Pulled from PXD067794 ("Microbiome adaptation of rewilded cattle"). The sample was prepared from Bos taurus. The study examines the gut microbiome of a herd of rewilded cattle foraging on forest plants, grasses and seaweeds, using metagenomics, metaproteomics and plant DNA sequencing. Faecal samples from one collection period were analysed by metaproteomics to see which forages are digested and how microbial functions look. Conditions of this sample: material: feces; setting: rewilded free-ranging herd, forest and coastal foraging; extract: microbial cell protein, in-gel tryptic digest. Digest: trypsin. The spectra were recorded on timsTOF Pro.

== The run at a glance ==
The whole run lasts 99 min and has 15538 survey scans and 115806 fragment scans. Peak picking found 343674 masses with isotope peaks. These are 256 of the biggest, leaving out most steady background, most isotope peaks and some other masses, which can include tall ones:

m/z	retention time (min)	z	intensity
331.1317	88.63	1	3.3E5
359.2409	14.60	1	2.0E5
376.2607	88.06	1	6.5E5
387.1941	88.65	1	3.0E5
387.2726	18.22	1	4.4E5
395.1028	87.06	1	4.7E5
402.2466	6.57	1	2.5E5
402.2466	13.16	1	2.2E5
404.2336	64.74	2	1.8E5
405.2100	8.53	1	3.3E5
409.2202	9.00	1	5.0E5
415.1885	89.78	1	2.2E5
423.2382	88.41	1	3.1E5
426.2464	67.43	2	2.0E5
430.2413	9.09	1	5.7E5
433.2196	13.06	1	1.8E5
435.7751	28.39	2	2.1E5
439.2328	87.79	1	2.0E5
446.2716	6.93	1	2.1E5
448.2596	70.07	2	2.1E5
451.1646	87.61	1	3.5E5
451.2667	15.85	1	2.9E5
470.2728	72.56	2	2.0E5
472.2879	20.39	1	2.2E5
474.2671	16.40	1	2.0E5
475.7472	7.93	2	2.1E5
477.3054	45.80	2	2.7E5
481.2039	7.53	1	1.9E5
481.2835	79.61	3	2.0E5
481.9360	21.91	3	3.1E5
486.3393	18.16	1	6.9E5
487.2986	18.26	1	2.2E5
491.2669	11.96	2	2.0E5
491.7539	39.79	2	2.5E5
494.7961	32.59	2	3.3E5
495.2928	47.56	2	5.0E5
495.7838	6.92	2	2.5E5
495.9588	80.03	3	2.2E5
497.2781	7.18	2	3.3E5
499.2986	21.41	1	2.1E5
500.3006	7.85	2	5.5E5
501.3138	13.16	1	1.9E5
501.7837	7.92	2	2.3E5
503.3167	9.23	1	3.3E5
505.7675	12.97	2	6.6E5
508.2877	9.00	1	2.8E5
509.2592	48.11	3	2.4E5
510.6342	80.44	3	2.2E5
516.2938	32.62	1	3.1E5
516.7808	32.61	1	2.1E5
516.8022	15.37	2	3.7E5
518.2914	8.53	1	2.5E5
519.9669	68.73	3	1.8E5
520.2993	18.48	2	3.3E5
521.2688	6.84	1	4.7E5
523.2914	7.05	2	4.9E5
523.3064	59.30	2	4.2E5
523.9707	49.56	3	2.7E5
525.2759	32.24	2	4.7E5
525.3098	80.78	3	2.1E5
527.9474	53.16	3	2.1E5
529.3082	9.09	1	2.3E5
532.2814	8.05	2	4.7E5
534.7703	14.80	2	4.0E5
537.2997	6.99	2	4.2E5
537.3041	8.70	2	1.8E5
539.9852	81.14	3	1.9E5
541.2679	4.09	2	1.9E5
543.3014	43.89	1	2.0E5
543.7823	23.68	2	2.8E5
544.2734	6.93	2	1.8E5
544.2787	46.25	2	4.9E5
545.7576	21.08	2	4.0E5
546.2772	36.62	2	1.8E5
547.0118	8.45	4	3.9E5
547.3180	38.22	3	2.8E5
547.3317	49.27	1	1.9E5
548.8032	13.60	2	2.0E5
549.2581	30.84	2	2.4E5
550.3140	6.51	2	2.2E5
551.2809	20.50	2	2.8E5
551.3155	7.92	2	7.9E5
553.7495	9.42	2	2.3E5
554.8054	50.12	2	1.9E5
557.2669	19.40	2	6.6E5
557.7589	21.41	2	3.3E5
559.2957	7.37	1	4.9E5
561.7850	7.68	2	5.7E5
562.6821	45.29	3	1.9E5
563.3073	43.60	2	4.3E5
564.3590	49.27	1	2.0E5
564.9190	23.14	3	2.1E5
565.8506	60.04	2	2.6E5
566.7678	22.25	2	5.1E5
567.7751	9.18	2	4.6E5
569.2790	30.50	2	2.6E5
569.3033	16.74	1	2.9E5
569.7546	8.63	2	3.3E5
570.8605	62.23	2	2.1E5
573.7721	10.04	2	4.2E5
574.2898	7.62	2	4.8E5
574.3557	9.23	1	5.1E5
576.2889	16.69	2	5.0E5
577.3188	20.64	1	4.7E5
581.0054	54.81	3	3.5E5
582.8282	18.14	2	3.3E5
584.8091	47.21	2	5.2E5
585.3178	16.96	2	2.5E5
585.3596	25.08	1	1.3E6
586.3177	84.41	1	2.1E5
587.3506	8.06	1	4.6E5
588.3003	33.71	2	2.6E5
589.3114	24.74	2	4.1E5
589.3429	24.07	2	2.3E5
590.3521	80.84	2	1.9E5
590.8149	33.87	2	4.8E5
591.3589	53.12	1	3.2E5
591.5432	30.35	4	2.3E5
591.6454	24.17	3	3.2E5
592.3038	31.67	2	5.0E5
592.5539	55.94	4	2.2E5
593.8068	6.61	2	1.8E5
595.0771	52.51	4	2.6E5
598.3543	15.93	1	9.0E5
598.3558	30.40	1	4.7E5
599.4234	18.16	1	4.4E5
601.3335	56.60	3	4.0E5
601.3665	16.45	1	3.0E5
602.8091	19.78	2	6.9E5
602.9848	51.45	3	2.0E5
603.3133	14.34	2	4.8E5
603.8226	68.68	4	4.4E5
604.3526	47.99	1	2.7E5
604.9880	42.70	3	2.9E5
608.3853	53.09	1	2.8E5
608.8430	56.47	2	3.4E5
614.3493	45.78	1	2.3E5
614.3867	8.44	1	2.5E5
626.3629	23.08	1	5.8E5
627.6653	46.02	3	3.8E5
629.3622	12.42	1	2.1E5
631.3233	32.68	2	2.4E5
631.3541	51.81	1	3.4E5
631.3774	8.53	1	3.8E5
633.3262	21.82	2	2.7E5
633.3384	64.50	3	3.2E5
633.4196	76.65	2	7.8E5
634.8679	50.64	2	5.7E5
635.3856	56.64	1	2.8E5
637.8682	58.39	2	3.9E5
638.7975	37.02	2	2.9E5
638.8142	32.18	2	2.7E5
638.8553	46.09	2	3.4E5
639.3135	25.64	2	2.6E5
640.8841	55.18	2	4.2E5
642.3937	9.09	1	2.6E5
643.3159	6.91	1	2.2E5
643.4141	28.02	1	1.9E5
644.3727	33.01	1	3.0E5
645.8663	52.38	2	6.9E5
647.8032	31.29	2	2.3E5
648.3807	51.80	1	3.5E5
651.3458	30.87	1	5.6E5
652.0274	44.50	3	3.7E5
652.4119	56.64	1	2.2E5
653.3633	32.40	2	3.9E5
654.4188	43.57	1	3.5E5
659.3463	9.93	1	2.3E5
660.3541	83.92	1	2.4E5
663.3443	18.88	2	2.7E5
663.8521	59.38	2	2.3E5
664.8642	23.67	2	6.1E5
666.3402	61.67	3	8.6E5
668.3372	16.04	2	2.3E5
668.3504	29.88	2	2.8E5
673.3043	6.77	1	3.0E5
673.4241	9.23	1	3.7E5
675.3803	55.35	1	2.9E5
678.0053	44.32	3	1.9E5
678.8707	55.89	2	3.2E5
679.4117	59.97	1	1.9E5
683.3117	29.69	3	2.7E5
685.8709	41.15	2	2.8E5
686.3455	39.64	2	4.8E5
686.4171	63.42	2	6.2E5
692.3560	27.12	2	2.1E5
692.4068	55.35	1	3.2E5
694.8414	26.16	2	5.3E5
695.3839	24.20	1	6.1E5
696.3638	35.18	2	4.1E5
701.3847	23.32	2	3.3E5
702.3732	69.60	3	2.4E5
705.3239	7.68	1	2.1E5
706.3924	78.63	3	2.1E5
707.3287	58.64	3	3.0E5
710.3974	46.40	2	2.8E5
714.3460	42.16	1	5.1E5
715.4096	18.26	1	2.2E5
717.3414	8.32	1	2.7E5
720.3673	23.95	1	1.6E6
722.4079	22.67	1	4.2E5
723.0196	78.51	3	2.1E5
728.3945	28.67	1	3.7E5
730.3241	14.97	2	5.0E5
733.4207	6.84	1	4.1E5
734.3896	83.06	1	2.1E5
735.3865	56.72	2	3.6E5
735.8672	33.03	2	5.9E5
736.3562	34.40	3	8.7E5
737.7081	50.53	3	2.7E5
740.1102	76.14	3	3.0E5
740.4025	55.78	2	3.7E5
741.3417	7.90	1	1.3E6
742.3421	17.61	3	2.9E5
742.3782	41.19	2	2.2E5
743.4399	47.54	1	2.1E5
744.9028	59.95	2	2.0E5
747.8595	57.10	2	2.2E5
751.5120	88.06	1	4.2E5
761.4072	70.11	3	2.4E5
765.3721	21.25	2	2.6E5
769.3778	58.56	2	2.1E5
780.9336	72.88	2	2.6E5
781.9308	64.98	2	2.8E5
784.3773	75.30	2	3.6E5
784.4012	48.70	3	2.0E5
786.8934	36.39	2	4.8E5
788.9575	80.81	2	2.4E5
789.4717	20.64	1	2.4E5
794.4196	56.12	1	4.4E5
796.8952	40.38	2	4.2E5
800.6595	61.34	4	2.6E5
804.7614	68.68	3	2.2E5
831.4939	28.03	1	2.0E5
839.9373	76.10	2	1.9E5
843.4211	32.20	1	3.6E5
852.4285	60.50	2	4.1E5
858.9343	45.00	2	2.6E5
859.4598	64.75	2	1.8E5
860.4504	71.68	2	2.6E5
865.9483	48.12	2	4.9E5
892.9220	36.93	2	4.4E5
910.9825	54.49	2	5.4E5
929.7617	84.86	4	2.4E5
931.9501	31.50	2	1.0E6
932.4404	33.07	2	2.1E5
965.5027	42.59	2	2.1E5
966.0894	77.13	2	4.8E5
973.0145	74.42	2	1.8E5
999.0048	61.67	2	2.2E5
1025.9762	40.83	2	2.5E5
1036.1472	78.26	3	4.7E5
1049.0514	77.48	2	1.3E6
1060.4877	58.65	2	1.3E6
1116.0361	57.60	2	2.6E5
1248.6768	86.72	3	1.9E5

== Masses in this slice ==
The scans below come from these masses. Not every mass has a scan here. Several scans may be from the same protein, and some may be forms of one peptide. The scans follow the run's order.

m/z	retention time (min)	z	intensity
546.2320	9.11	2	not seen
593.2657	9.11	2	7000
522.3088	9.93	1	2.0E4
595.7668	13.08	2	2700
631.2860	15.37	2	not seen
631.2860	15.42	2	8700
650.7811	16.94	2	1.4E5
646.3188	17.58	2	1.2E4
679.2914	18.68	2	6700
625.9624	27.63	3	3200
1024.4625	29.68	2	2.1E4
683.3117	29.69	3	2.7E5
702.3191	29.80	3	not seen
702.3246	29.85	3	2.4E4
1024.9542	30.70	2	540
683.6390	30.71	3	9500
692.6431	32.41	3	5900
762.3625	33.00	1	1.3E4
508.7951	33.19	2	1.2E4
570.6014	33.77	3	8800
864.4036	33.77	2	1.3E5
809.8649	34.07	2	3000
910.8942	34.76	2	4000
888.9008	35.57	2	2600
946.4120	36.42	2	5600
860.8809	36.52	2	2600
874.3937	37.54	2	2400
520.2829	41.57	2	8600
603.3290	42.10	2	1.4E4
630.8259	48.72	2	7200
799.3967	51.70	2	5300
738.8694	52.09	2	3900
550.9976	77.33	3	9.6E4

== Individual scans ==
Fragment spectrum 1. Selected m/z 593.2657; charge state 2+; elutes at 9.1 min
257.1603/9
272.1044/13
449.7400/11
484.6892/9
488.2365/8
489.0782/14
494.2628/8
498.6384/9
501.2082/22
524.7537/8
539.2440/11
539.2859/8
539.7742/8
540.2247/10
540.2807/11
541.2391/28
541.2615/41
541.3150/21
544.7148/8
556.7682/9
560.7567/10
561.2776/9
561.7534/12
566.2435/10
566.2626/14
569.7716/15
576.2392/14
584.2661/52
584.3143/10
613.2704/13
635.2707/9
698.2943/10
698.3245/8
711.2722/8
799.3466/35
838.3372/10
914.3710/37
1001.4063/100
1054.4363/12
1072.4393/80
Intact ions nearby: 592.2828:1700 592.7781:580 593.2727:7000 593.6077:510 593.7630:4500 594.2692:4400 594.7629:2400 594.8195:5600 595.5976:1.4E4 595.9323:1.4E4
Candidate: IASDTSGDYEK
Match confidence: 99%
From: Annexin A1 (ANXA1, P46193)
Explained peaks:
ion	m/z
b5	488.2365
y9^2	501.2082
p-H2O^2	584.2661
y6	698.2943
y7	799.3466
y8	914.3710
y9	1001.4063
y10-H2O	1054.4363
y10	1072.4393

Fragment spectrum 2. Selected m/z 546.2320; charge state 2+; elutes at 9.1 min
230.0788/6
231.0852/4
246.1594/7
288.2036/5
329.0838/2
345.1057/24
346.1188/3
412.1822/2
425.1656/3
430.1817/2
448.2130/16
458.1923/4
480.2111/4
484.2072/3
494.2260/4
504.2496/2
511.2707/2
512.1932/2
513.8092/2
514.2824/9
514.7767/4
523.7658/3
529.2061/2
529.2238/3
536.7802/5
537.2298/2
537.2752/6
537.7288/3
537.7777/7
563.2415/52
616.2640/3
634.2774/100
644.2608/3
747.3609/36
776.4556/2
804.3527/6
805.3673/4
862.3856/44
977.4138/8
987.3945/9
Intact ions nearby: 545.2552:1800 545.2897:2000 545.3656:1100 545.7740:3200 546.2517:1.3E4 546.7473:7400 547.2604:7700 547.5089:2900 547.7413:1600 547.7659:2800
Candidate: NDDLADSDAR
Match confidence: 99%
From: Annexin A1 (ANXA1, P46193)
Explained peaks:
ion	m/z
b2	230.0788
y2	246.1594
b3	345.1057
y4	448.2130
b4	458.1923
y9-H2O^2	480.2111
b5-NH3	512.1932
b5	529.2238
p-H2O^2	537.2298
p-NH3^2	537.7288
y5	563.2415
y6-H2O	616.2640
y6	634.2774
b6	644.2608
y7	747.3609
y8	862.3856
y9	977.4138

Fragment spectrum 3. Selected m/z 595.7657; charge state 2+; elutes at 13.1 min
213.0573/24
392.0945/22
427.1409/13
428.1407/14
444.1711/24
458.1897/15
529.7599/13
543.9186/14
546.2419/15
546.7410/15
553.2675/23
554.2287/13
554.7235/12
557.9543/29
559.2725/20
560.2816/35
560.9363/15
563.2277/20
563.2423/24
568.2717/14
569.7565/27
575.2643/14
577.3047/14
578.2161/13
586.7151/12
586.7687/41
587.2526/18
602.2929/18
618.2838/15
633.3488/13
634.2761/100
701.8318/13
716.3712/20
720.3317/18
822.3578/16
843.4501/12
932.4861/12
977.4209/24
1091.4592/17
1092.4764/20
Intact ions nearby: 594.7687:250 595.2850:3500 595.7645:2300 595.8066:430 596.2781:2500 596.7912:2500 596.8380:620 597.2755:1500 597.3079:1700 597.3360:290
Relative to scan 2, this peptide measures about 99.07 Da heavier. Shared peaks include scan 2's y5, y6 and y9. Moved by the same mass: scan 2's b3 to 444.1711 (b4 here).
Candidate: VNDDLADSDAR
Match confidence: 98%
From: Annexin A1 (ANXA1, P46193)
Explained peaks:
ion	m/z
b4-NH3	427.1409
b4	444.1711
NDDL internal	458.1897
y10^2	546.2419
y10^2+i	546.7410
y5	563.2423
p-H2O^2	586.7687
p-NH3^2	587.2526
y6	634.2761
y9	977.4209
y10	1091.4592

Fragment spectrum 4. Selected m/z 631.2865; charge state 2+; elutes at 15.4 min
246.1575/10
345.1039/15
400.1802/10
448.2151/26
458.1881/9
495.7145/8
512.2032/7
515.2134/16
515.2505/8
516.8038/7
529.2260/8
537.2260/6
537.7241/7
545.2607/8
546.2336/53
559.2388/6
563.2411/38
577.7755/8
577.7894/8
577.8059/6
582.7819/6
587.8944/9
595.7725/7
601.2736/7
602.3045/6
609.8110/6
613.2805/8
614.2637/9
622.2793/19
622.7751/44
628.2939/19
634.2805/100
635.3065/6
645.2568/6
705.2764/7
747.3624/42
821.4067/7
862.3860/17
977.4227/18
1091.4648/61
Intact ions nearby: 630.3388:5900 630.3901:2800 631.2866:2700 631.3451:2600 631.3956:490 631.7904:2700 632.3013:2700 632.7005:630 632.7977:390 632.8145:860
Against scan 3, the neutral mass is about 71.04 Da heavier. Shared peaks include that scan's y5, y6, y9, y10 and y10^2. Shifted by that mass: that scan's b4 to 515.2134 (b5 here).
Candidate: AVNDDLADSDAR
Match confidence: 99%
From: Annexin A1 (ANXA1, P46193)
Explained peaks:
ion	m/z
y2	246.1575
NDD internal	345.1039
b4	400.1802
y4	448.2151
NDDL internal	458.1881
b5	515.2134
y10-H2O^2	537.2260
y10-NH3^2	537.7241
y10^2	546.2336
y5	563.2411
y11^2	595.7725
p-H2O^2	622.2793
p-NH3^2	622.7751
b6	628.2939
y6	634.2805
y7	747.3624
y8	862.3860
y9	977.4227
y10	1091.4648

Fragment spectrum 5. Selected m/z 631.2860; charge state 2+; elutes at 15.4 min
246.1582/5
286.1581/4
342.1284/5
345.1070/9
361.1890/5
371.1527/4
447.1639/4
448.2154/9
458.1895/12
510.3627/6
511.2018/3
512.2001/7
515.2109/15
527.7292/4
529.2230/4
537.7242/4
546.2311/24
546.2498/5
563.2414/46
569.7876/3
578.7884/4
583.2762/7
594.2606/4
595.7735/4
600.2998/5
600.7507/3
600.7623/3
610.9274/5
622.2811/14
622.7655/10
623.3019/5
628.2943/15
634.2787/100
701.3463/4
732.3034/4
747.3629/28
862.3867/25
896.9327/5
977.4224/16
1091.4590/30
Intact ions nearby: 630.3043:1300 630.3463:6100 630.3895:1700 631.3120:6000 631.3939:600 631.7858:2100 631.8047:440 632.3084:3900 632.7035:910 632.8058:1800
Same precursor as scan 4 and at about the same time. The peaks in common include that scan's y5, y6, y7, y8, y9, y10, y10^2 and y11^2.
Candidate: AVNDDLADSDAR
Match confidence: 99%
From: Annexin A1 (ANXA1, P46193)
Explained peaks:
ion	m/z
y2	246.1582
NDD internal	345.1070
y4	448.2154
NDDL internal	458.1895
b5	515.2109
y10-NH3^2	537.7242
y10^2	546.2311
y5	563.2414
y11^2	595.7735
a6	600.2998
p-H2O^2	622.2811
p-NH3^2	622.7655
b6	628.2943
y6	634.2787
y7	747.3629
y8	862.3867
y9	977.4224
y10	1091.4590

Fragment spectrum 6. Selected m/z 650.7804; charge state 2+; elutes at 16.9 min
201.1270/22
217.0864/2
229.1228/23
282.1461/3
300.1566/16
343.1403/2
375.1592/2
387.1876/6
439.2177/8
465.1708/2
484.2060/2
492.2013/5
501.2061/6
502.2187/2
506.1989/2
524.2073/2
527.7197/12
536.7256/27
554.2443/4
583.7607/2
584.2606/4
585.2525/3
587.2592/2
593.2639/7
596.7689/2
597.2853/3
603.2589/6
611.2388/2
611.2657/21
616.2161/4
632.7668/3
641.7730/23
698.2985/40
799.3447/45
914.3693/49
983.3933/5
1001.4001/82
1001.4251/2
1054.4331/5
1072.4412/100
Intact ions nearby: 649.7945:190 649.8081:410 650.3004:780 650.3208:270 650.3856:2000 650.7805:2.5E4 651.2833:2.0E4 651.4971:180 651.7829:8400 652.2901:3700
Against scan 1, this peptide measures about 115.03 Da heavier. The peaks in common include scan 1's y6, y7, y8, y9, y9^2 and y10. Moved by the same mass: scan 1's b5 to 603.2589 (b6 here).
Candidate: DIASDTSGDYEK
Match confidence: 99%
From: Annexin A1 (ANXA1, P46193)
Explained peaks:
ion	m/z
a2	201.1270
b2	229.1228
b3-H2O	282.1461
b3	300.1566
b4	387.1876
y3	439.2177
b5-H2O	484.2060
y9-H2O^2	492.2013
y9^2	501.2061
b5	502.2187
y10-H2O^2	527.7197
y10^2	536.7256
y4	554.2443
y11-H2O^2	584.2606
b6-H2O	585.2525
y11^2	593.2639
b6	603.2589
y5	611.2657
p-H2O^2	641.7730
y6	698.2985
y7	799.3447
y8	914.3693
y9-H2O	983.3933
y9	1001.4001
y10-H2O	1054.4331
y10	1072.4412

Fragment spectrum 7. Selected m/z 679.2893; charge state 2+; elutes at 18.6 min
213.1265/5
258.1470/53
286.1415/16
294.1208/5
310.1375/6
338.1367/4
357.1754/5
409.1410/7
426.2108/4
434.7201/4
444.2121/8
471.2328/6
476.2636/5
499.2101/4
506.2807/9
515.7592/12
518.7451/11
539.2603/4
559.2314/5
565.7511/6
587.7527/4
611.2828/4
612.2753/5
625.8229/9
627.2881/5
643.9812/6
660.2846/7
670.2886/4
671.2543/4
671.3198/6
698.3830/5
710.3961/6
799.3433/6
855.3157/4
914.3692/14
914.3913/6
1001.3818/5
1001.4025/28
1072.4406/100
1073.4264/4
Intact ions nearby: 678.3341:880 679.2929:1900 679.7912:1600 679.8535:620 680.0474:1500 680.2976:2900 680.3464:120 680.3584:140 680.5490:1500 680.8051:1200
Candidate: (cam)-DIASDTSGDYEK
Match confidence: 35%
From: Annexin A1 (ANXA1, P46193), if the peptide is right
Explained peaks:
ion	m/z
a2	258.1470
b2	286.1415
b3	357.1754
b4	444.2121
b5	559.2314
b6	660.2846
p-H2O^2	670.2886
y7	799.3433
y8	914.3692
y9	1001.4025
y10	1072.4406

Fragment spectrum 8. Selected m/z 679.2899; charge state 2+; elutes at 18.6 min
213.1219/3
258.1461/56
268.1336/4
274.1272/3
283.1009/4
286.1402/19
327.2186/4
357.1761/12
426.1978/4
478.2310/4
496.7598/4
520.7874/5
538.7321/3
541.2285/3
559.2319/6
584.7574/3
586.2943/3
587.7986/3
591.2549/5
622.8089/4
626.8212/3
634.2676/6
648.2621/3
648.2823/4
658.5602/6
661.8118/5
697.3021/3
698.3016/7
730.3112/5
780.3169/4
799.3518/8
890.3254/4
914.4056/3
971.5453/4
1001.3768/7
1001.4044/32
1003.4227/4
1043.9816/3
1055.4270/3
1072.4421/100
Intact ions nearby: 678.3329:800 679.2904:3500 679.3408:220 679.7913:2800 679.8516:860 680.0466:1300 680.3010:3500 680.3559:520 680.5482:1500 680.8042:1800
Candidate: (cam)-DIASDTSGDYEK
Match confidence: 35%
From: Annexin A1 (ANXA1, P46193), if the peptide is right
Explained peaks:
ion	m/z
a2	258.1461
b2-H2O	268.1336
b2	286.1402
b3	357.1761
b4-H2O	426.1978
b5-H2O	541.2285
b5	559.2319
y11-NH3^2	584.7574
y6	698.3016
y7	799.3518
y9	1001.4044
y10-NH3	1055.4270
y10	1072.4421

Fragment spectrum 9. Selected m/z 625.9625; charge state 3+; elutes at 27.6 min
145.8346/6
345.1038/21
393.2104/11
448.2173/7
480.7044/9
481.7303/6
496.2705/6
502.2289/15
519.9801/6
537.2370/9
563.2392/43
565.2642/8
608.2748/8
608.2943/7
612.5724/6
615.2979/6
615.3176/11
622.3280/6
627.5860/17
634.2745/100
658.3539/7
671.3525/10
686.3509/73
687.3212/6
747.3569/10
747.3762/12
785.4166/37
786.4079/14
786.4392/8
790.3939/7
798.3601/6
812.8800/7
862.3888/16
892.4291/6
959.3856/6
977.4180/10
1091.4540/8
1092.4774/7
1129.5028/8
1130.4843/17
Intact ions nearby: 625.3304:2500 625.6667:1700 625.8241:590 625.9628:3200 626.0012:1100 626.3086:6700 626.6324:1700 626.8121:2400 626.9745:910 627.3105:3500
Relative to scan 4, the neutral mass is about 614.31 Da heavier. The peaks in common include scan 4's y4, y5, y6, y7, y8, y9 and y10. Shifted by that mass: scan 4's b5 to 1129.5028 (b10 here).
Candidate: RSEELAVNDDLADSDAR
Match confidence: 99%
From: Annexin A1 (ANXA1, P46193)
Explained peaks:
ion	m/z
NDD internal	345.1038
b7^2	393.2104
y4	448.2173
y9-NH3^2	480.7044
b4	502.2289
y10-H2O^2	537.2370
y5	563.2392
b10^2	565.2642
b5	615.3176
y6	634.2745
a6	658.3539
b6	686.3509
y7	747.3569
b7	785.4166
y8	862.3888
y9	977.4180
y10	1091.4540
b10	1129.5028

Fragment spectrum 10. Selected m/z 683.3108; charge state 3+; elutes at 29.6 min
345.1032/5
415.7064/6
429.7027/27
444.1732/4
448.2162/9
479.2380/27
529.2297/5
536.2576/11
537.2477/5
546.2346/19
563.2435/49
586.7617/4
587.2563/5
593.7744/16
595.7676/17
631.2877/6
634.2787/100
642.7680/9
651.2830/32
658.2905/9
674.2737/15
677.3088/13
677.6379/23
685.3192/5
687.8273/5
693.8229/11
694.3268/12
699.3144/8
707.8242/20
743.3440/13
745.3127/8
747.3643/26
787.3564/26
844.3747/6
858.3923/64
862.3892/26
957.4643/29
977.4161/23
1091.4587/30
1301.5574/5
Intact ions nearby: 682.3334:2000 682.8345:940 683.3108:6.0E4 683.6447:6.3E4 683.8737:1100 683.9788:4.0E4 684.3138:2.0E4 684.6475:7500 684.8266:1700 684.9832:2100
Against scan 9, the neutral mass is about 172.04 Da heavier. Shared peaks include that scan's y4, y5, y6, y7, y8, y9 and y10. Moved by the same mass, divided by the ion's charge: that scan's b4 to 674.2737 (b6 here), b5 to 787.3564 (b7 here), b6 to 858.3923 (b8 here), b7 to 957.4643 (b9 here), b7^2 to 479.2380 (b9^2 here).
Candidate: GDRSEELAVNDDLADSDAR
Match confidence: 99%
From: Annexin A1 (ANXA1, P46193)
Explained peaks:
ion	m/z
NDD internal	345.1032
b8^2	429.7027
VNDD internal	444.1732
y4	448.2162
b9^2	479.2380
b10^2	536.2576
y10^2	546.2346
y5	563.2435
y11-H2O^2	586.7617
y11-NH3^2	587.2563
b11^2	593.7744
y11^2	595.7676
y12^2	631.2877
y6	634.2787
b12-NH3^2	642.7680
b12^2	651.2830
b6	674.2737
p-H2O^3	677.3088
p-NH3^3	677.6379
y13^2	687.8273
b13-NH3^2	699.3144
b13^2	707.8242
b14^2	743.3440
y7	747.3643
b7	787.3564
b16^2	844.3747
b8	858.3923
y8	862.3892
b9	957.4643
y9	977.4161
y10	1091.4587
b12	1301.5574

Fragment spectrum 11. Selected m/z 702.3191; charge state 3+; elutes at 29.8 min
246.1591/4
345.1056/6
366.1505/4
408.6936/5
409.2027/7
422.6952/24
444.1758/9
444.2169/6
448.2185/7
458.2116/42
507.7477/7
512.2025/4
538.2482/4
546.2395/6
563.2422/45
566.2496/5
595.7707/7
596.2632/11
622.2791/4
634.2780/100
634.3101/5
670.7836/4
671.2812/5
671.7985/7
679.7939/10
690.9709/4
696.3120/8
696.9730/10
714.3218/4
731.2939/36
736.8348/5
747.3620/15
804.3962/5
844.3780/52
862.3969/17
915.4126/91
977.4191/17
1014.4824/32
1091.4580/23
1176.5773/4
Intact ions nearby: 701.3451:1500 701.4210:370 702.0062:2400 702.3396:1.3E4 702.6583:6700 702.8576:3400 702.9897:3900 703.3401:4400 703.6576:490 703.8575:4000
Against scan 10, this peptide measures about 57.02 Da heavier. Recurring here: scan 10's y5, y6, y7, y8, y9, y10, y10^2 and y11^2. Moved by the same mass, divided by the ion's charge: that scan's b6 to 731.2939, b7 to 844.3780, b8 to 915.4126, b8^2 to 458.2116, b9 to 1014.4824.
Candidate: (cam)-GDRSEELAVNDDLADSDAR
Match confidence: 60%
From: Annexin A1 (ANXA1, P46193), if the peptide is right
Explained peaks:
ion	m/z
y2	246.1591
NDD internal	345.1056
b6^2	366.1505
b7^2	422.6952
y4	448.2185
b8^2	458.2116
b9^2	507.7477
y10^2	546.2395
y5	563.2422
y11^2	595.7707
b11^2	622.2791
y6	634.2780
b12-H2O^2	670.7836
b12-NH3^2	671.2812
b12^2	679.7939
p-H2O^3	696.3120
b6	731.2939
y7	747.3620
b7	844.3780
y8	862.3969
b8	915.4126
y9	977.4191
b9	1014.4824
y10	1091.4580

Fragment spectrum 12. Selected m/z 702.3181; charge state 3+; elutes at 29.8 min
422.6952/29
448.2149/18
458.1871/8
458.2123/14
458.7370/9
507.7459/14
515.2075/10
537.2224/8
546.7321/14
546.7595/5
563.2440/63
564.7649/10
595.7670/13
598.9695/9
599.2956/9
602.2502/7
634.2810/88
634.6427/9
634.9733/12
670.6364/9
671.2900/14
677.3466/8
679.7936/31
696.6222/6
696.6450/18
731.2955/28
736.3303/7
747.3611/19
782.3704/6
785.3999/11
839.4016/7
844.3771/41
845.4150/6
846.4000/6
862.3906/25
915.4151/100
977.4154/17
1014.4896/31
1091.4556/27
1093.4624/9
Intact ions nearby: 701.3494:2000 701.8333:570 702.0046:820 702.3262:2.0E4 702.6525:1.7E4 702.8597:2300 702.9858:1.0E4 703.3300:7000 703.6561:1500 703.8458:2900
Candidate: (cam)-GDRSEELAVNDDLADSDAR
Match confidence: 45%
Runners-up: GD(cam)RSEELAVNDDLADSDAR (5%); GDRSE(cam)ELAVNDDLADSDAR (5%)
Localization is not certain.
From: Annexin A1 (ANXA1, P46193), if the peptide is right
Explained peaks under the best match:
ion	m/z
b7^2	422.6952
y4	448.2149
NDDL internal	458.1871
b8^2	458.2123
b9^2	507.7459
y10-H2O^2	537.2224
y5	563.2440
b10^2	564.7649
y11^2	595.7670
b5	602.2502
y6	634.2810
b12^2	679.7936
p-NH3^3	696.6450
b6	731.2955
b13^2	736.3303
y7	747.3611
b7	844.3771
y8	862.3906
b8	915.4151
y9	977.4154
b9	1014.4896
y10	1091.4556

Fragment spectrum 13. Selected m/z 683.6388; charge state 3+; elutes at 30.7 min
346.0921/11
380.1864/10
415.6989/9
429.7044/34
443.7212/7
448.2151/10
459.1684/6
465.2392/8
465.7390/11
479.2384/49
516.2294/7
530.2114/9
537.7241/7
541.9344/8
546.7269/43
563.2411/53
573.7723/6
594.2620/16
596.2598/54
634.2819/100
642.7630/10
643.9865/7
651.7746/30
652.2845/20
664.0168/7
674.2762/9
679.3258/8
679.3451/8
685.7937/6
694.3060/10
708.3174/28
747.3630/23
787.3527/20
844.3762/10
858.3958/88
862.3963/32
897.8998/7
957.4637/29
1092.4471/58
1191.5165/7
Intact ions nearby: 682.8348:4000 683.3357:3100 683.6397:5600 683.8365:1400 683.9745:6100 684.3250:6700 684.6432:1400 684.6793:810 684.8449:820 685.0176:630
Relative to scan 10, the neutral mass is about 0.98 Da heavier. The peaks in common include that scan's b8^2, b9, b9^2, y4, y5, y6, y7 and y8. Shifted by that mass, divided by the ion's charge: that scan's b11^2 to 594.2620, b12^2 to 651.7746, b13^2 to 708.3174, y10 to 1092.4471, y10^2 to 546.7269.
Candidate: GDRSEELAVN(deam)DDLADSDAR
Match confidence: 95%
From: Annexin A1 (ANXA1, P46193)
Explained peaks:
ion	m/z
b8^2	429.7044
y4	448.2151
b9^2	479.2384
y10-H2O^2	537.7241
y10^2	546.7269
y5	563.2411
b11^2	594.2620
y11^2	596.2598
y6	634.2819
b12-H2O^2	642.7630
b12^2	651.7746
b6	674.2762
b13^2	708.3174
y7	747.3630
b7	787.3527
y8-H2O	844.3762
b8	858.3958
y8	862.3963
b9	957.4637
y10	1092.4471
y11	1191.5165

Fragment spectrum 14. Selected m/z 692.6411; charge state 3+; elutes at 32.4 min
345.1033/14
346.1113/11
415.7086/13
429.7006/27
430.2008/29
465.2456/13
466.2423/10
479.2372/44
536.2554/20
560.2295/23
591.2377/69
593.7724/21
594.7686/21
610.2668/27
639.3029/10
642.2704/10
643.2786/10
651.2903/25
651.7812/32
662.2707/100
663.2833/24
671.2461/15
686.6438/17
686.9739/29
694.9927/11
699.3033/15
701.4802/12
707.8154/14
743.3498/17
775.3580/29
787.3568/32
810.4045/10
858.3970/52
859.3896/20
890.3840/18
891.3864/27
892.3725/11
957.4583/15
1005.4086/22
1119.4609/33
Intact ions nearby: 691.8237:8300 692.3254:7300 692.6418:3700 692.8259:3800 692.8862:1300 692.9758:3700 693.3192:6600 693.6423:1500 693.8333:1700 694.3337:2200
Candidate: GDRSEELAVNDDLADS(fo)DAR
Match confidence: 35%
From: Annexin A1 (ANXA1, P46193), if the peptide is right
Explained peaks:
ion	m/z
NDD internal	345.1033
b8^2	429.7006
b8^2+i	430.2008
b9^2	479.2372
b10^2	536.2554
y10^2	560.2295
y5	591.2377
b11^2	593.7724
b12-H2O^2	642.2704
b12^2	651.2903
y6	662.2707
p-H2O^3	686.6438
p-NH3^3	686.9739
b13-NH3^2	699.3033
b13^2	707.8154
b14^2	743.3498
y7	775.3580
b7	787.3568
b8	858.3970
y8	890.3840
b9	957.4583
y9	1005.4086
y10	1119.4609

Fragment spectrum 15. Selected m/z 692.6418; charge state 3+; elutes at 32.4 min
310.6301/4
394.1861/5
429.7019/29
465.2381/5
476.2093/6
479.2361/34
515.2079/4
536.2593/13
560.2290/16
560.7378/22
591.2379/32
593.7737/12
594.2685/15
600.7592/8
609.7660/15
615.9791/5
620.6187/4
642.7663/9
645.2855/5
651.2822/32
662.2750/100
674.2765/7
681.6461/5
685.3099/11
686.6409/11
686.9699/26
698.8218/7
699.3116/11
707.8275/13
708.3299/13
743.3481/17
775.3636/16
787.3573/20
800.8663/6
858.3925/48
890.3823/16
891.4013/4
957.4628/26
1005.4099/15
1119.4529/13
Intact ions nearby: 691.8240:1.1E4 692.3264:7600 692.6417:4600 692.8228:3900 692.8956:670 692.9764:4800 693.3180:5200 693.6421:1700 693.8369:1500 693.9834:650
Against scan 10, the neutral mass is about 27.99 Da heavier. The peaks in common include scan 10's b8^2, b9, b9^2, b10^2, b11^2, b12^2, b13^2 and b14^2. Shifted by that mass: scan 10's y4 to 476.2093, y5 to 591.2379, y6 to 662.2750, y7 to 775.3636, y8 to 890.3823.
Candidate: GDRSEELAVNDDLADS(fo)DAR
Match confidence: 85%
From: Annexin A1 (ANXA1, P46193)
Explained peaks:
ion	m/z
b7^2	394.1861
b8^2	429.7019
y4	476.2093
b9^2	479.2361
b10^2	536.2593
y10^2	560.2290
y5	591.2379
b11^2	593.7737
y11-H2O^2	600.7592
y11^2	609.7660
b12-NH3^2	642.7663
y12^2	645.2855
b12^2	651.2822
y6	662.2750
b6	674.2765
p-H2O^3	686.6409
p-NH3^3	686.9699
b13-H2O^2	698.8218
b13-NH3^2	699.3116
b13^2	707.8275
b13^2+i	708.3299
b14^2	743.3481
y7	775.3636
b7	787.3573
b15^2	800.8663
b8	858.3925
y8	890.3823
b9	957.4628
y9	1005.4099
y10	1119.4529

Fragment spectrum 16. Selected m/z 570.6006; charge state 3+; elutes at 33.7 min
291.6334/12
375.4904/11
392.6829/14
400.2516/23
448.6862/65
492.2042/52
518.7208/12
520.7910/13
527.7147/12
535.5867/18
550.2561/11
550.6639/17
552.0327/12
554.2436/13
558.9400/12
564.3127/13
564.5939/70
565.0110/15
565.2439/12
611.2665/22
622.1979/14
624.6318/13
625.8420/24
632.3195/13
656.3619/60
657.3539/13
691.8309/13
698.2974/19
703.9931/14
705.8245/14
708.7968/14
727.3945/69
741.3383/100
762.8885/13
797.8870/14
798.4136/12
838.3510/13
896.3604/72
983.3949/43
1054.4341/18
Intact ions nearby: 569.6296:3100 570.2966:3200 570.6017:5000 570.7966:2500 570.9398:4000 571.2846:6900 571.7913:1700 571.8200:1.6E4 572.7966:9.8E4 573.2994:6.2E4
Candidate: DLAKDIASDT(-h2o)SGDYEK
Match confidence: 45%
Runners-up: DLAKDIASD(-h2o)TSGDYEK (35%)
Localization is not certain.
From: Annexin A1 (ANXA1, P46193)
Explained peaks under the best match:
ion	m/z
y8^2	448.6862
y9^2	492.2042
y10-H2O^2	518.7208
y10^2	527.7147
b11^2	550.2561
y4	554.2436
p-H2O^3	564.5939
y5	611.2665
b6	656.3619
y6	698.2974
y13^2	705.8245
b7	727.3945
y14^2	741.3383
y15^2	797.8870
y8	896.3604
y9	983.3949
y10	1054.4341

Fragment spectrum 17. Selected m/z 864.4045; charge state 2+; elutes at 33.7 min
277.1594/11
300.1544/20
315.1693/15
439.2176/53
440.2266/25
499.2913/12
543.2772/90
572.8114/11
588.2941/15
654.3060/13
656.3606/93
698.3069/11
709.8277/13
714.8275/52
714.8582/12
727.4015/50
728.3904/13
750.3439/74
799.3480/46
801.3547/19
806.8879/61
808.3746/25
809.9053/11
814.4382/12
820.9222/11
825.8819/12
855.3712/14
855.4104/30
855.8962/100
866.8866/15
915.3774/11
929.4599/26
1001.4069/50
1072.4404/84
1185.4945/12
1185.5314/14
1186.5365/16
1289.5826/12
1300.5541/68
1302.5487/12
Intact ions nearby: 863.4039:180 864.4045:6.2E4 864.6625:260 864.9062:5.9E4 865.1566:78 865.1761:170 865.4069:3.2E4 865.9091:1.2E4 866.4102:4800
Against scan 6, the neutral mass is about 427.25 Da heavier. The peaks in common include that scan's b3, y3, y6, y7, y9 and y10. Moved by the same mass, divided by the ion's charge: that scan's b2 to 656.3606 (b6 here), b4 to 814.4382 (b8 here), b5 to 929.4599 (b9 here), y9^2 to 714.8275 (y13^2 here), y10^2 to 750.3439 (y14^2 here).
Candidate: DLAKDIASDTSGDYEK
Match confidence: 99%
From: Annexin A1 (ANXA1, P46193)
Explained peaks:
ion	m/z
b3	300.1544
y3	439.2176
b5	543.2772
b6	656.3606
y6	698.3069
y13^2	714.8275
b7	727.4015
y14^2	750.3439
y7	799.3480
y15^2	806.8879
b8	814.4382
p-NH3^2	855.8962
b9	929.4599
y9	1001.4069
y10	1072.4404
y11	1185.5314
y11+i	1186.5365
b13	1289.5826
y12	1300.5541

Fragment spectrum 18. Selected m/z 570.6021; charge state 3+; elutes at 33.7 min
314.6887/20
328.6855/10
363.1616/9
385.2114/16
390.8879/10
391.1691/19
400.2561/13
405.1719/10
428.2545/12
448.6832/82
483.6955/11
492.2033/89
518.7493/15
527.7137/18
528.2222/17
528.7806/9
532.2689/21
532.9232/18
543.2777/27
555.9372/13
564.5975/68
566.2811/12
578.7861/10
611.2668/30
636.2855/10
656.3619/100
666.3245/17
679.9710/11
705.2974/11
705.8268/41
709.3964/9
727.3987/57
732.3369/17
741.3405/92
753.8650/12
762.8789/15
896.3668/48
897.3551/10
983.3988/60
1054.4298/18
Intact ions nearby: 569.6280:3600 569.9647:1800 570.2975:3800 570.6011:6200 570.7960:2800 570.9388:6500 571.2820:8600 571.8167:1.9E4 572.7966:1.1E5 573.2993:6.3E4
Candidate: DLAKDIASDT(-h2o)SGDYEK
Match confidence: 40%
Runners-up: DLAKDIASDTS(-h2o)GDYEK (25%); DLAKDIASD(-h2o)TSGDYEK (15%)
Localization is not certain.
From: Annexin A1 (ANXA1, P46193)
Explained peaks under the best match:
ion	m/z
b6^2	328.6855
y7^2	391.1691
a4	400.2561
b4	428.2545
y8^2	448.6832
y9-NH3^2	483.6955
y9^2	492.2033
y10^2	527.7137
b5	543.2777
p-H2O^3	564.5975
b12^2	578.7861
y5	611.2668
b13^2	636.2855
b6	656.3619
y13^2	705.8268
b7-H2O	709.3964
b7	727.3987
y14-H2O^2	732.3369
y14^2	741.3405
y8	896.3668
y9	983.3988
y10	1054.4298

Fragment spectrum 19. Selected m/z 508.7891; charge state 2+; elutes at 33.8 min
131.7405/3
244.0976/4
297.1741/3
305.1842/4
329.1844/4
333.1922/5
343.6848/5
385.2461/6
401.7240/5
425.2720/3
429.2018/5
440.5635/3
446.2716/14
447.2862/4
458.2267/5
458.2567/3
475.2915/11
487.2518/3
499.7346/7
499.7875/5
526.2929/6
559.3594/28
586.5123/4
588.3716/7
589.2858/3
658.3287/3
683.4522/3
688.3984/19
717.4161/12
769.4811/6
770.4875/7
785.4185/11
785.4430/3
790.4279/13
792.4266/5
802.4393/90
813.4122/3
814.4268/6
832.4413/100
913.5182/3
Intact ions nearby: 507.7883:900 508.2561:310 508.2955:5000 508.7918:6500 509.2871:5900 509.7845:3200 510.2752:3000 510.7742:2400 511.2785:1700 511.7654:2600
Candidate: TLNEILASR
Match confidence: 99%
From: Annexin A1 (ANXA1, P46193)
Explained peaks:
ion	m/z
b3	329.1844
y3	333.1922
ILAS internal	385.2461
y7^2	401.7240
y4	446.2716
b4	458.2267
p-H2O^2	499.7875
y5	559.3594
y6	688.3984
y7-NH3	785.4185
y7	802.4393

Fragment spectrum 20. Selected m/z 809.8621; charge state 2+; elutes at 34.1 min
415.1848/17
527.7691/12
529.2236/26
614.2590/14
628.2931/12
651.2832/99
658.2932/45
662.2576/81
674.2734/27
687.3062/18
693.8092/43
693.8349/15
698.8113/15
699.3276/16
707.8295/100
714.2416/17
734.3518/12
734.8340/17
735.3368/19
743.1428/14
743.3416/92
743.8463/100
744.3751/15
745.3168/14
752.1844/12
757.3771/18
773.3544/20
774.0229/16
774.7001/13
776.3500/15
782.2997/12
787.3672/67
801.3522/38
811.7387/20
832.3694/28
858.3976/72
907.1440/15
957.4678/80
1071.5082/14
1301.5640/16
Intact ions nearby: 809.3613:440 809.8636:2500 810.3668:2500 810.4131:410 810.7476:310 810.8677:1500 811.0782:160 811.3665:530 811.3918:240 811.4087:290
Against scan 10, the neutral mass is about 429.20 Da lighter. Recurring here: that scan's b6, b7, b8, b9, b12, b12^2, b13^2 and b14^2. Shifted by that mass: that scan's y10 to 662.2576 (y6 here).
Candidate: GDRSEELAVNDDLAD
Match confidence: 99%
From: Annexin A1 (ANXA1, P46193)
Explained peaks:
ion	m/z
y4-H2O	415.1848
b12^2	651.2832
y6	662.2576
b6	674.2734
b13-H2O^2	698.8113
b13^2	707.8295
b14-H2O^2	734.3518
b14-NH3^2	734.8340
b14-NH3^2+i	735.3368
b14^2	743.3416
b14^2+i	743.8463
b7	787.3672
p-NH3^2	801.3522
y8	832.3694
b8	858.3976
b9	957.4678
b10	1071.5082
b12	1301.5640

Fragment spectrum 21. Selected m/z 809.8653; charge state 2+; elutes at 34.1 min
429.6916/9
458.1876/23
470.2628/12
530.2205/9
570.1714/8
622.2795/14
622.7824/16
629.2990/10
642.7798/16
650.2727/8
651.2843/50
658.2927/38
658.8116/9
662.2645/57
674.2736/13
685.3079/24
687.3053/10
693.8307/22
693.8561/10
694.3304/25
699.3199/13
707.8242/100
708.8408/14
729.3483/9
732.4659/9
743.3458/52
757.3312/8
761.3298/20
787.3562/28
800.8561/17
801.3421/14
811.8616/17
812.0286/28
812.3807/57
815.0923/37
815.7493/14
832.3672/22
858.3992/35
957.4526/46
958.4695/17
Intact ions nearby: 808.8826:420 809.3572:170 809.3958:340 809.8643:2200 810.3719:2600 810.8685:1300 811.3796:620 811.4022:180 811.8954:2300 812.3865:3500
The same precursor as scan 20 and at about the same time. Recurring here: that scan's b7, b8, b9, b12^2, b13^2, b14^2, y6 and y8.
Candidate: GDRSEELAVNDDLAD
Match confidence: 99%
From: Annexin A1 (ANXA1, P46193)
Explained peaks:
ion	m/z
NDDL internal	458.1876
b12^2	651.2843
y6	662.2645
b6	674.2736
b13^2	707.8242
b14^2	743.3458
y7	761.3298
b7	787.3562
p-H2O^2	800.8561
p-NH3^2	801.3421
y8	832.3672
b8	858.3992
b9	957.4526

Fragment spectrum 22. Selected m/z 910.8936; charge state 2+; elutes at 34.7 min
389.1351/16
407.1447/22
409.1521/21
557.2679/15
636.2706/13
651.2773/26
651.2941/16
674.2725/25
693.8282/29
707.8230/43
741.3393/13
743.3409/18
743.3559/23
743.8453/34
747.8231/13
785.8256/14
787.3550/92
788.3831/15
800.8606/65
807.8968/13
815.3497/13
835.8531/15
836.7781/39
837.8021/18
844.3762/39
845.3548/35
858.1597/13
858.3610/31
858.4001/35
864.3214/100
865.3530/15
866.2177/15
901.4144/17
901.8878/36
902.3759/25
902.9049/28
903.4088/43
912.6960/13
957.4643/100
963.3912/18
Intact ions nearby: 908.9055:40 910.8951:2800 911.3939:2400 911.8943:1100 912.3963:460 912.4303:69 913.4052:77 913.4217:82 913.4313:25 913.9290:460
Against scan 21, this peptide measures about 202.06 Da heavier. Shared peaks include that scan's b6, b7, b8, b9, b12^2, b13^2 and b14^2. Shifted by that mass: that scan's y6 to 864.3214 (y8 here), y7 to 963.3912 (y9 here).
Candidate: GDRSEELAVNDDLADSD
Match confidence: 99%
From: Annexin A1 (ANXA1, P46193)
Explained peaks:
ion	m/z
y4-H2O	389.1351
y4	407.1447
b12^2	651.2773
b6	674.2725
b13^2	707.8230
b14^2	743.3409
b7	787.3550
b15^2	800.8606
b16-NH3^2	835.8531
b16^2	844.3762
b8	858.4001
y8	864.3214
p-H2O^2	901.8878
p-NH3^2	902.3759
b9	957.4643
y9	963.3912

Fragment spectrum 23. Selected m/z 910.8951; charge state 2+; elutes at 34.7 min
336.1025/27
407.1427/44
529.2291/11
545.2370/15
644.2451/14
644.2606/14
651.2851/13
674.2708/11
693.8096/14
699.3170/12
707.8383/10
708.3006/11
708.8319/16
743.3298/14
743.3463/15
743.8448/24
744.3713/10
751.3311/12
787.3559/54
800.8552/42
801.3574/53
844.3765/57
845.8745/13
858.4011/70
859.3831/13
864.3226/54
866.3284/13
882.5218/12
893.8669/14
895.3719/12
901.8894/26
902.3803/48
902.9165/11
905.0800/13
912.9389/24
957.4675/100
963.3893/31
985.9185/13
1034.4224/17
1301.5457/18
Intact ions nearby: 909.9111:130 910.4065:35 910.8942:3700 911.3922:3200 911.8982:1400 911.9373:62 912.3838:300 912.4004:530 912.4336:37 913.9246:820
The same precursor as scan 22 and at about the same time. Recurring here: that scan's b12^2, b13^2, b14^2, b15^2, b16^2, y4, y8 and y9.
Candidate: GDRSEELAVNDDLADSD
Match confidence: 99%
From: Annexin A1 (ANXA1, P46193)
Explained peaks:
ion	m/z
y3	336.1025
y4	407.1427
b5	545.2370
b12^2	651.2851
b6	674.2708
b13-NH3^2	699.3170
b13^2	707.8383
b14^2	743.3463
b14^2+i	743.8448
b7	787.3559
b15^2	800.8552
b15^2+i	801.3574
b16^2	844.3765
b8	858.4011
y8	864.3226
p-H2O^2	901.8894
p-NH3^2	902.3803
b9	957.4675
y9	963.3893
y10	1034.4224
b12	1301.5457

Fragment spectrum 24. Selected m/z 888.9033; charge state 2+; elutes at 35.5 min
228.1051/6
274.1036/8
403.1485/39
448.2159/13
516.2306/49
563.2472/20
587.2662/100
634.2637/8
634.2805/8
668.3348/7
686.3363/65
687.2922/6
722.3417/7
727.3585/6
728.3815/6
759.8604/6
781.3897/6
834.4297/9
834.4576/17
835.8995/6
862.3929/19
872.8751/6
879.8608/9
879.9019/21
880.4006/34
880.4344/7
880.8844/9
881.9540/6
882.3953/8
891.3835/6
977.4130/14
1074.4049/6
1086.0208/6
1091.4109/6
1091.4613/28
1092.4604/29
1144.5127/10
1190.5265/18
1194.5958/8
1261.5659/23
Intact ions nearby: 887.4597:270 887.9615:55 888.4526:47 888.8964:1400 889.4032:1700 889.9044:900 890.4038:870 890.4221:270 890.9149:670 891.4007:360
Relative to scan 9, this peptide measures about 99.07 Da lighter. The peaks in common include scan 9's y4, y5, y6, y8, y9 and y10. Shifted by that mass: scan 9's b4 to 403.1485 (b3 here), b6 to 587.2662 (b5 here), b7 to 686.3363 (b6 here).
Candidate: (cam)-SEELAVNDDLADSDAR
Match confidence: 75%
From: Annexin A1 (ANXA1, P46193), if the peptide is right
Explained peaks:
ion	m/z
b2	274.1036
b3	403.1485
y4	448.2159
b4	516.2306
y5	563.2472
b5	587.2662
y6	634.2805
b6	686.3363
y8	862.3929
p-H2O^2	879.9019
p-H2O^2+i	880.4006
y9	977.4130
y10	1091.4613
y10+i	1092.4604
y11	1190.5265
y12	1261.5659

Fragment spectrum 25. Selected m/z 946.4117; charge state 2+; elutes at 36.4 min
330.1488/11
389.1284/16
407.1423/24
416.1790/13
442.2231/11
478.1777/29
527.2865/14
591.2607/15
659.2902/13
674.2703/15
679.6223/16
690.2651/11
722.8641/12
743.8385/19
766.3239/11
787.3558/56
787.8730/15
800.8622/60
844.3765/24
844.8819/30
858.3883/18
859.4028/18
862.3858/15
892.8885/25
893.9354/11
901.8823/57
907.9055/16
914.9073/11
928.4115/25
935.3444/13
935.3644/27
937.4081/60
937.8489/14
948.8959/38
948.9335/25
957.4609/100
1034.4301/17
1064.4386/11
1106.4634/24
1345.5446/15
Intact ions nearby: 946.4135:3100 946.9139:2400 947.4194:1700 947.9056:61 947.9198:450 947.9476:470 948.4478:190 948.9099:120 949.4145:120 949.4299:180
Compared with scan 23, the neutral mass is about 71.03 Da heavier. The peaks in common include that scan's b6, b7, b8, b9, b15^2 and b16^2. Shifted by that mass: scan 23's y3 to 407.1423 (y4 here), y4 to 478.1777 (y5 here), y8 to 935.3644 (y9 here), y9 to 1034.4301 (y10 here).
Candidate: GDRSEELAVNDDLADSDA
Match confidence: 99%
From: Annexin A1 (ANXA1, P46193)
Explained peaks:
ion	m/z
y4-H2O	389.1284
y4	407.1423
y5	478.1777
y6	591.2607
b6	674.2703
b7	787.3558
b15^2	800.8622
b16^2	844.3765
b16^2+i	844.8819
b8	858.3883
b17-H2O^2	892.8885
b17^2	901.8823
y9	935.3644
p-H2O^2	937.4081
b9	957.4609
y10	1034.4301

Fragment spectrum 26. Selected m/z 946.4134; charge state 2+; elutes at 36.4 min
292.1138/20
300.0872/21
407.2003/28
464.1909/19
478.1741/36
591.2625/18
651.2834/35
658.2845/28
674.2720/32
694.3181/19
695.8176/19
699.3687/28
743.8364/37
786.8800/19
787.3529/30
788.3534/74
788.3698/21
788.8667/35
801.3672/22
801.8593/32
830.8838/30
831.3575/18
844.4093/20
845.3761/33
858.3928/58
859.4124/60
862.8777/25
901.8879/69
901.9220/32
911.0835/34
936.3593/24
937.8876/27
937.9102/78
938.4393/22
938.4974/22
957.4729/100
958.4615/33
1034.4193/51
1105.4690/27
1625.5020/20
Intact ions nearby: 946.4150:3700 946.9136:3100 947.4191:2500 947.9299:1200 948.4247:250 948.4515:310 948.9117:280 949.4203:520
The same precursor as scan 25 and at about the same time. Shared peaks include scan 25's b6, b7, b8, b9, b17^2, y5, y6 and y10.
Candidate: GDRSEELAVNDDLADSDA
Match confidence: 90%
From: Annexin A1 (ANXA1, P46193)
Explained peaks:
ion	m/z
y3	292.1138
y5	478.1741
y6	591.2625
b12^2	651.2834
b6	674.2720
b7	787.3529
b8	858.3928
b17^2	901.8879
p-NH3^2	937.8876
b9	957.4729
y10	1034.4193
y11	1105.4690

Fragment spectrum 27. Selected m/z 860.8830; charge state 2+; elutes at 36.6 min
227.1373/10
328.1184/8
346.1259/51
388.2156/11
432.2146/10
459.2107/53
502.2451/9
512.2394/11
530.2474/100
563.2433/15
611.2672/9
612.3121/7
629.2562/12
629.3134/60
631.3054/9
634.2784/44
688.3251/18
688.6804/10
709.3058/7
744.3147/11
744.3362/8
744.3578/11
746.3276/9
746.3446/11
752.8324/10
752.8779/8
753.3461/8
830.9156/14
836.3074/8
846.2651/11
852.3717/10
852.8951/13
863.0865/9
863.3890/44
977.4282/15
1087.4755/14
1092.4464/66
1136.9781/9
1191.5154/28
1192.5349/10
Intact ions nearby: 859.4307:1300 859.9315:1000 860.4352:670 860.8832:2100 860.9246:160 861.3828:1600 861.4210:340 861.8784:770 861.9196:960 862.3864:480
Compared with scan 13, this peptide measures about 328.14 Da lighter. Shared peaks include scan 13's y5, y6, y10 and y11. Shifted by that mass: that scan's b6 to 346.1259 (b3 here), b7 to 459.2107 (b4 here), b8 to 530.2474 (b5 here), b9 to 629.3134 (b6 here).
Candidate: SEELAVN(deam)DDLADSDAR
Match confidence: 95%
From: Annexin A1 (ANXA1, P46193)
Explained peaks:
ion	m/z
b3-H2O	328.1184
b3	346.1259
b4	459.2107
b5-H2O	512.2394
b5	530.2474
y5	563.2433
b6	629.3134
y6	634.2784
y13^2	688.3251
b7	744.3362
y14^2	752.8324
p-NH3^2	852.3717
y9	977.4282
b10	1087.4755
y10	1092.4464
y11	1191.5154

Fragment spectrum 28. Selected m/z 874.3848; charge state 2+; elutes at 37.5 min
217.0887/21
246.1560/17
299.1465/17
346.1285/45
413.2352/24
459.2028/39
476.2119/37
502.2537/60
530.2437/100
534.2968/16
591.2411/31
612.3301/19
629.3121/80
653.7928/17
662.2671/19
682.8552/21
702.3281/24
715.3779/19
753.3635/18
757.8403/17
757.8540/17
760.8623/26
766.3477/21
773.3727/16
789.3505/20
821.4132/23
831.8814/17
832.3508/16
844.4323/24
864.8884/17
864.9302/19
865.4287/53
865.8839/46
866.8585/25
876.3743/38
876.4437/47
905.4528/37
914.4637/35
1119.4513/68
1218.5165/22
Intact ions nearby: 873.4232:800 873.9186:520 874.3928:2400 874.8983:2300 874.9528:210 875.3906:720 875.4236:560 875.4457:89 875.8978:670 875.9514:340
Relative to scan 15, this peptide measures about 328.15 Da lighter. Shared peaks include that scan's y4, y5, y6 and y10. Moved by the same mass: that scan's b6 to 346.1285 (b3 here), b7 to 459.2028 (b4 here), b8 to 530.2437 (b5 here), b9 to 629.3121 (b6 here).
Candidate: SEELAVNDDLADS(fo)DAR
Match confidence: 90%
From: Annexin A1 (ANXA1, P46193)
Explained peaks:
ion	m/z
y2	246.1560
b3	346.1285
ELAV internal	413.2352
b4	459.2028
y4	476.2119
b5	530.2437
y5	591.2411
b6	629.3121
y6	662.2671
y14-NH3^2	757.8403
y14^2	766.3477
p-NH3^2	865.8839
y10	1119.4513
y11	1218.5165

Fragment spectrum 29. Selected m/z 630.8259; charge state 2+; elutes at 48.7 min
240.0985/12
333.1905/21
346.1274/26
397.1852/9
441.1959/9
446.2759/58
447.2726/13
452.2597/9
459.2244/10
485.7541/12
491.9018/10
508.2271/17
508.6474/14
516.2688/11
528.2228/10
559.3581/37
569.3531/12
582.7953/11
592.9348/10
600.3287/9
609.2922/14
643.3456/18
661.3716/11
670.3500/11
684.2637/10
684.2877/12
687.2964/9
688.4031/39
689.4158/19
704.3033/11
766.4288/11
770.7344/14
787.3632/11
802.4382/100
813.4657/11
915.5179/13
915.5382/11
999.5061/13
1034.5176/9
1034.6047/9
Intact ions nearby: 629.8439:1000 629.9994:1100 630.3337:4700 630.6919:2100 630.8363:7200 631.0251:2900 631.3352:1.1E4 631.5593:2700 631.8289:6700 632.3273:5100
Compared with scan 19, the neutral mass is about 244.07 Da heavier. Recurring here: that scan's y3, y4, y5, y6 and y7.
Candidate: EDTLNEILASR
Match confidence: 99%
From: Annexin A1 (ANXA1, P46193)
Explained peaks:
ion	m/z
y3	333.1905
b3	346.1274
b4-H2O	441.1959
y4	446.2759
y5	559.3581
b6-H2O	684.2877
y6	688.4031
y7	802.4382
y8	915.5382
b9	999.5061

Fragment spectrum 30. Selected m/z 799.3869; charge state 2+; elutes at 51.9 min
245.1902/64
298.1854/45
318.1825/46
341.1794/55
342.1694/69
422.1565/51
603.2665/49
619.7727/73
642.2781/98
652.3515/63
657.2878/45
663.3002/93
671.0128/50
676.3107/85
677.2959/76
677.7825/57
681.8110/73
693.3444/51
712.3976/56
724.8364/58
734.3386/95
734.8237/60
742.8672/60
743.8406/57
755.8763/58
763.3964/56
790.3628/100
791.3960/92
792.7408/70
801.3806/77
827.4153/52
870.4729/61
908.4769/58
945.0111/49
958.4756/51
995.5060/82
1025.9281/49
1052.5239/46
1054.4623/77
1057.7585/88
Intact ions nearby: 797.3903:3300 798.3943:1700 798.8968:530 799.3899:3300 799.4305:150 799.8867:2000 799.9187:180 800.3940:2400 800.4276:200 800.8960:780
Candidate: DIASDTSGDYEKALL
Match confidence: 40%
From: Annexin A1 (ANXA1, P46193), if the peptide is right
Explained peaks:
ion	m/z
y2	245.1902
b6	603.2665
b13^2	677.2959
b14-H2O^2	724.8364
y8	908.4769
y9	995.5060

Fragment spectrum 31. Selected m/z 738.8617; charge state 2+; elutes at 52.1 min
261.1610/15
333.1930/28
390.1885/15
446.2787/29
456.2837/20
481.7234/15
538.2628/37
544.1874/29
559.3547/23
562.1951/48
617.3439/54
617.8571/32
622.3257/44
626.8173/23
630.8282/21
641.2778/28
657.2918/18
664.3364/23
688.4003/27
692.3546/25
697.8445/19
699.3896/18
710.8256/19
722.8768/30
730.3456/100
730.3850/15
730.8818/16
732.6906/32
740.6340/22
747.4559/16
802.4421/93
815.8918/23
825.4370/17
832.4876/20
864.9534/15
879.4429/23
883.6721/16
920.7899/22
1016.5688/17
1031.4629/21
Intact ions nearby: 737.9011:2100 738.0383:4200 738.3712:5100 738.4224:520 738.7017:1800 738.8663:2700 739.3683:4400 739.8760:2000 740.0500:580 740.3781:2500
Relative to scan 29, this peptide measures about 216.07 Da heavier. Recurring here: that scan's y3, y4, y5, y6 and y7. Moved by the same mass: that scan's b3 to 562.1951 (b5 here).
Candidate: TDEDTLNEILASR
Match confidence: 99%
From: Annexin A1 (ANXA1, P46193)
Explained peaks:
ion	m/z
y3	333.1930
y4	446.2787
b5-H2O	544.1874
y5	559.3547
b5	562.1951
y11^2	630.8282
y6	688.4003
p-NH3^2	730.3456
y7	802.4421
y9	1016.5688
b9	1031.4629

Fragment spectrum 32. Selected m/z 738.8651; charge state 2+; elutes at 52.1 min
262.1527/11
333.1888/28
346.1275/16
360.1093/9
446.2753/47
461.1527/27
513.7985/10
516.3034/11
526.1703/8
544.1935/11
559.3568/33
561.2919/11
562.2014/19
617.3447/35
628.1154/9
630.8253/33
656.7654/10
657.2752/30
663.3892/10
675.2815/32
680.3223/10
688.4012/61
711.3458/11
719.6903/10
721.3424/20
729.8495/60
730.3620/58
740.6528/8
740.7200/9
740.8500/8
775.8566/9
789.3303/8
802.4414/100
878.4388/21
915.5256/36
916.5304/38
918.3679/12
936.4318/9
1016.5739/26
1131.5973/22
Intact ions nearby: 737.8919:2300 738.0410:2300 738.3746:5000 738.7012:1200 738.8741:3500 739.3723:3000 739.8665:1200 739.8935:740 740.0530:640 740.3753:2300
Same precursor as scan 31 and at about the same time. Shared peaks include that scan's b5, y3, y4, y5, y6, y7, y9 and y11^2.
Candidate: TDEDTLNEILASR
Match confidence: 99%
From: Annexin A1 (ANXA1, P46193)
Explained peaks:
ion	m/z
y2	262.1527
y3	333.1888
b3	346.1275
y4	446.2753
b4	461.1527
b5-H2O	544.1935
y5	559.3568
b5	562.2014
y11^2	630.8253
b6-H2O	657.2752
b6	675.2815
y6	688.4012
p-H2O^2	729.8495
b7	789.3303
y7	802.4414
y8	915.5256
y8+i	916.5304
b8	918.3679
y9	1016.5739
y10	1131.5973

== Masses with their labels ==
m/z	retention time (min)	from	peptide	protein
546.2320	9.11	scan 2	NDDLADSDAR	ANXA1
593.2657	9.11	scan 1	IASDTSGDYEK	ANXA1
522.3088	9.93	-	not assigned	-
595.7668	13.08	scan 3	VNDDLADSDAR	ANXA1
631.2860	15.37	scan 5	AVNDDLADSDAR	ANXA1
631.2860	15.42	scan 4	AVNDDLADSDAR	ANXA1
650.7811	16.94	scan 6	DIASDTSGDYEK	ANXA1
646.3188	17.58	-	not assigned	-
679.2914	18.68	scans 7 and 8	(cam)-DIASDTSGDYEK (only a guess)	ANXA1, if the peptide is right
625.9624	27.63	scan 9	RSEELAVNDDLADSDAR	ANXA1
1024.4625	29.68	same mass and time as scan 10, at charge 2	GDRSEELAVNDDLADSDAR	ANXA1
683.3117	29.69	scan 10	GDRSEELAVNDDLADSDAR	ANXA1
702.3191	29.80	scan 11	(cam)-GDRSEELAVNDDLADSDAR (uncertain)	ANXA1, if the peptide is right
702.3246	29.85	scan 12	(cam)-GDRSEELAVNDDLADSDAR (only a guess)	ANXA1, if the peptide is right
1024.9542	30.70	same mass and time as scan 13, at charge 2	GDRSEELAVN(deam)DDLADSDAR	ANXA1
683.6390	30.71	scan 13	GDRSEELAVN(deam)DDLADSDAR	ANXA1
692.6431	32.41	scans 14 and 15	GDRSEELAVNDDLADS(fo)DAR	ANXA1
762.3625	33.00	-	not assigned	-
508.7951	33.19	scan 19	TLNEILASR	ANXA1
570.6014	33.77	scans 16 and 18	DLAKDIASDT(-h2o)SGDYEK (site uncertain)	ANXA1
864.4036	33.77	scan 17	DLAKDIASDTSGDYEK	ANXA1
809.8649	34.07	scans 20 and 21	GDRSEELAVNDDLAD	ANXA1
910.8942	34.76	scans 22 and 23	GDRSEELAVNDDLADSD	ANXA1
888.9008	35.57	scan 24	(cam)-SEELAVNDDLADSDAR (uncertain)	ANXA1, if the peptide is right
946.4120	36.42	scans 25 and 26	GDRSEELAVNDDLADSDA	ANXA1
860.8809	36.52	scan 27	SEELAVN(deam)DDLADSDAR	ANXA1
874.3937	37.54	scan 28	SEELAVNDDLADS(fo)DAR	ANXA1
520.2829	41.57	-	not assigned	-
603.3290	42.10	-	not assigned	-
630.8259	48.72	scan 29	EDTLNEILASR	ANXA1
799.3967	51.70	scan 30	DIASDTSGDYEKALL (only a guess)	ANXA1, if the peptide is right
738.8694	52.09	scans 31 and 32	TDEDTLNEILASR	ANXA1
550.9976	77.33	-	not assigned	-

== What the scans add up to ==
- Scans 1, 2, 3, 4, 5, 6, 9, 10, 13, 15, 16, 17, 18, 19, 20, 21, 22, 23, 25, 26, 27, 28, 29, 31 and 32: 15 peptides of Annexin A1 (ANXA1, P46193). These scans cover residues 132-144, 163-178 and 186-204 of its 346 residues. Scans 7, 8, 11, 12, 14, 24 and 30 may belong here too.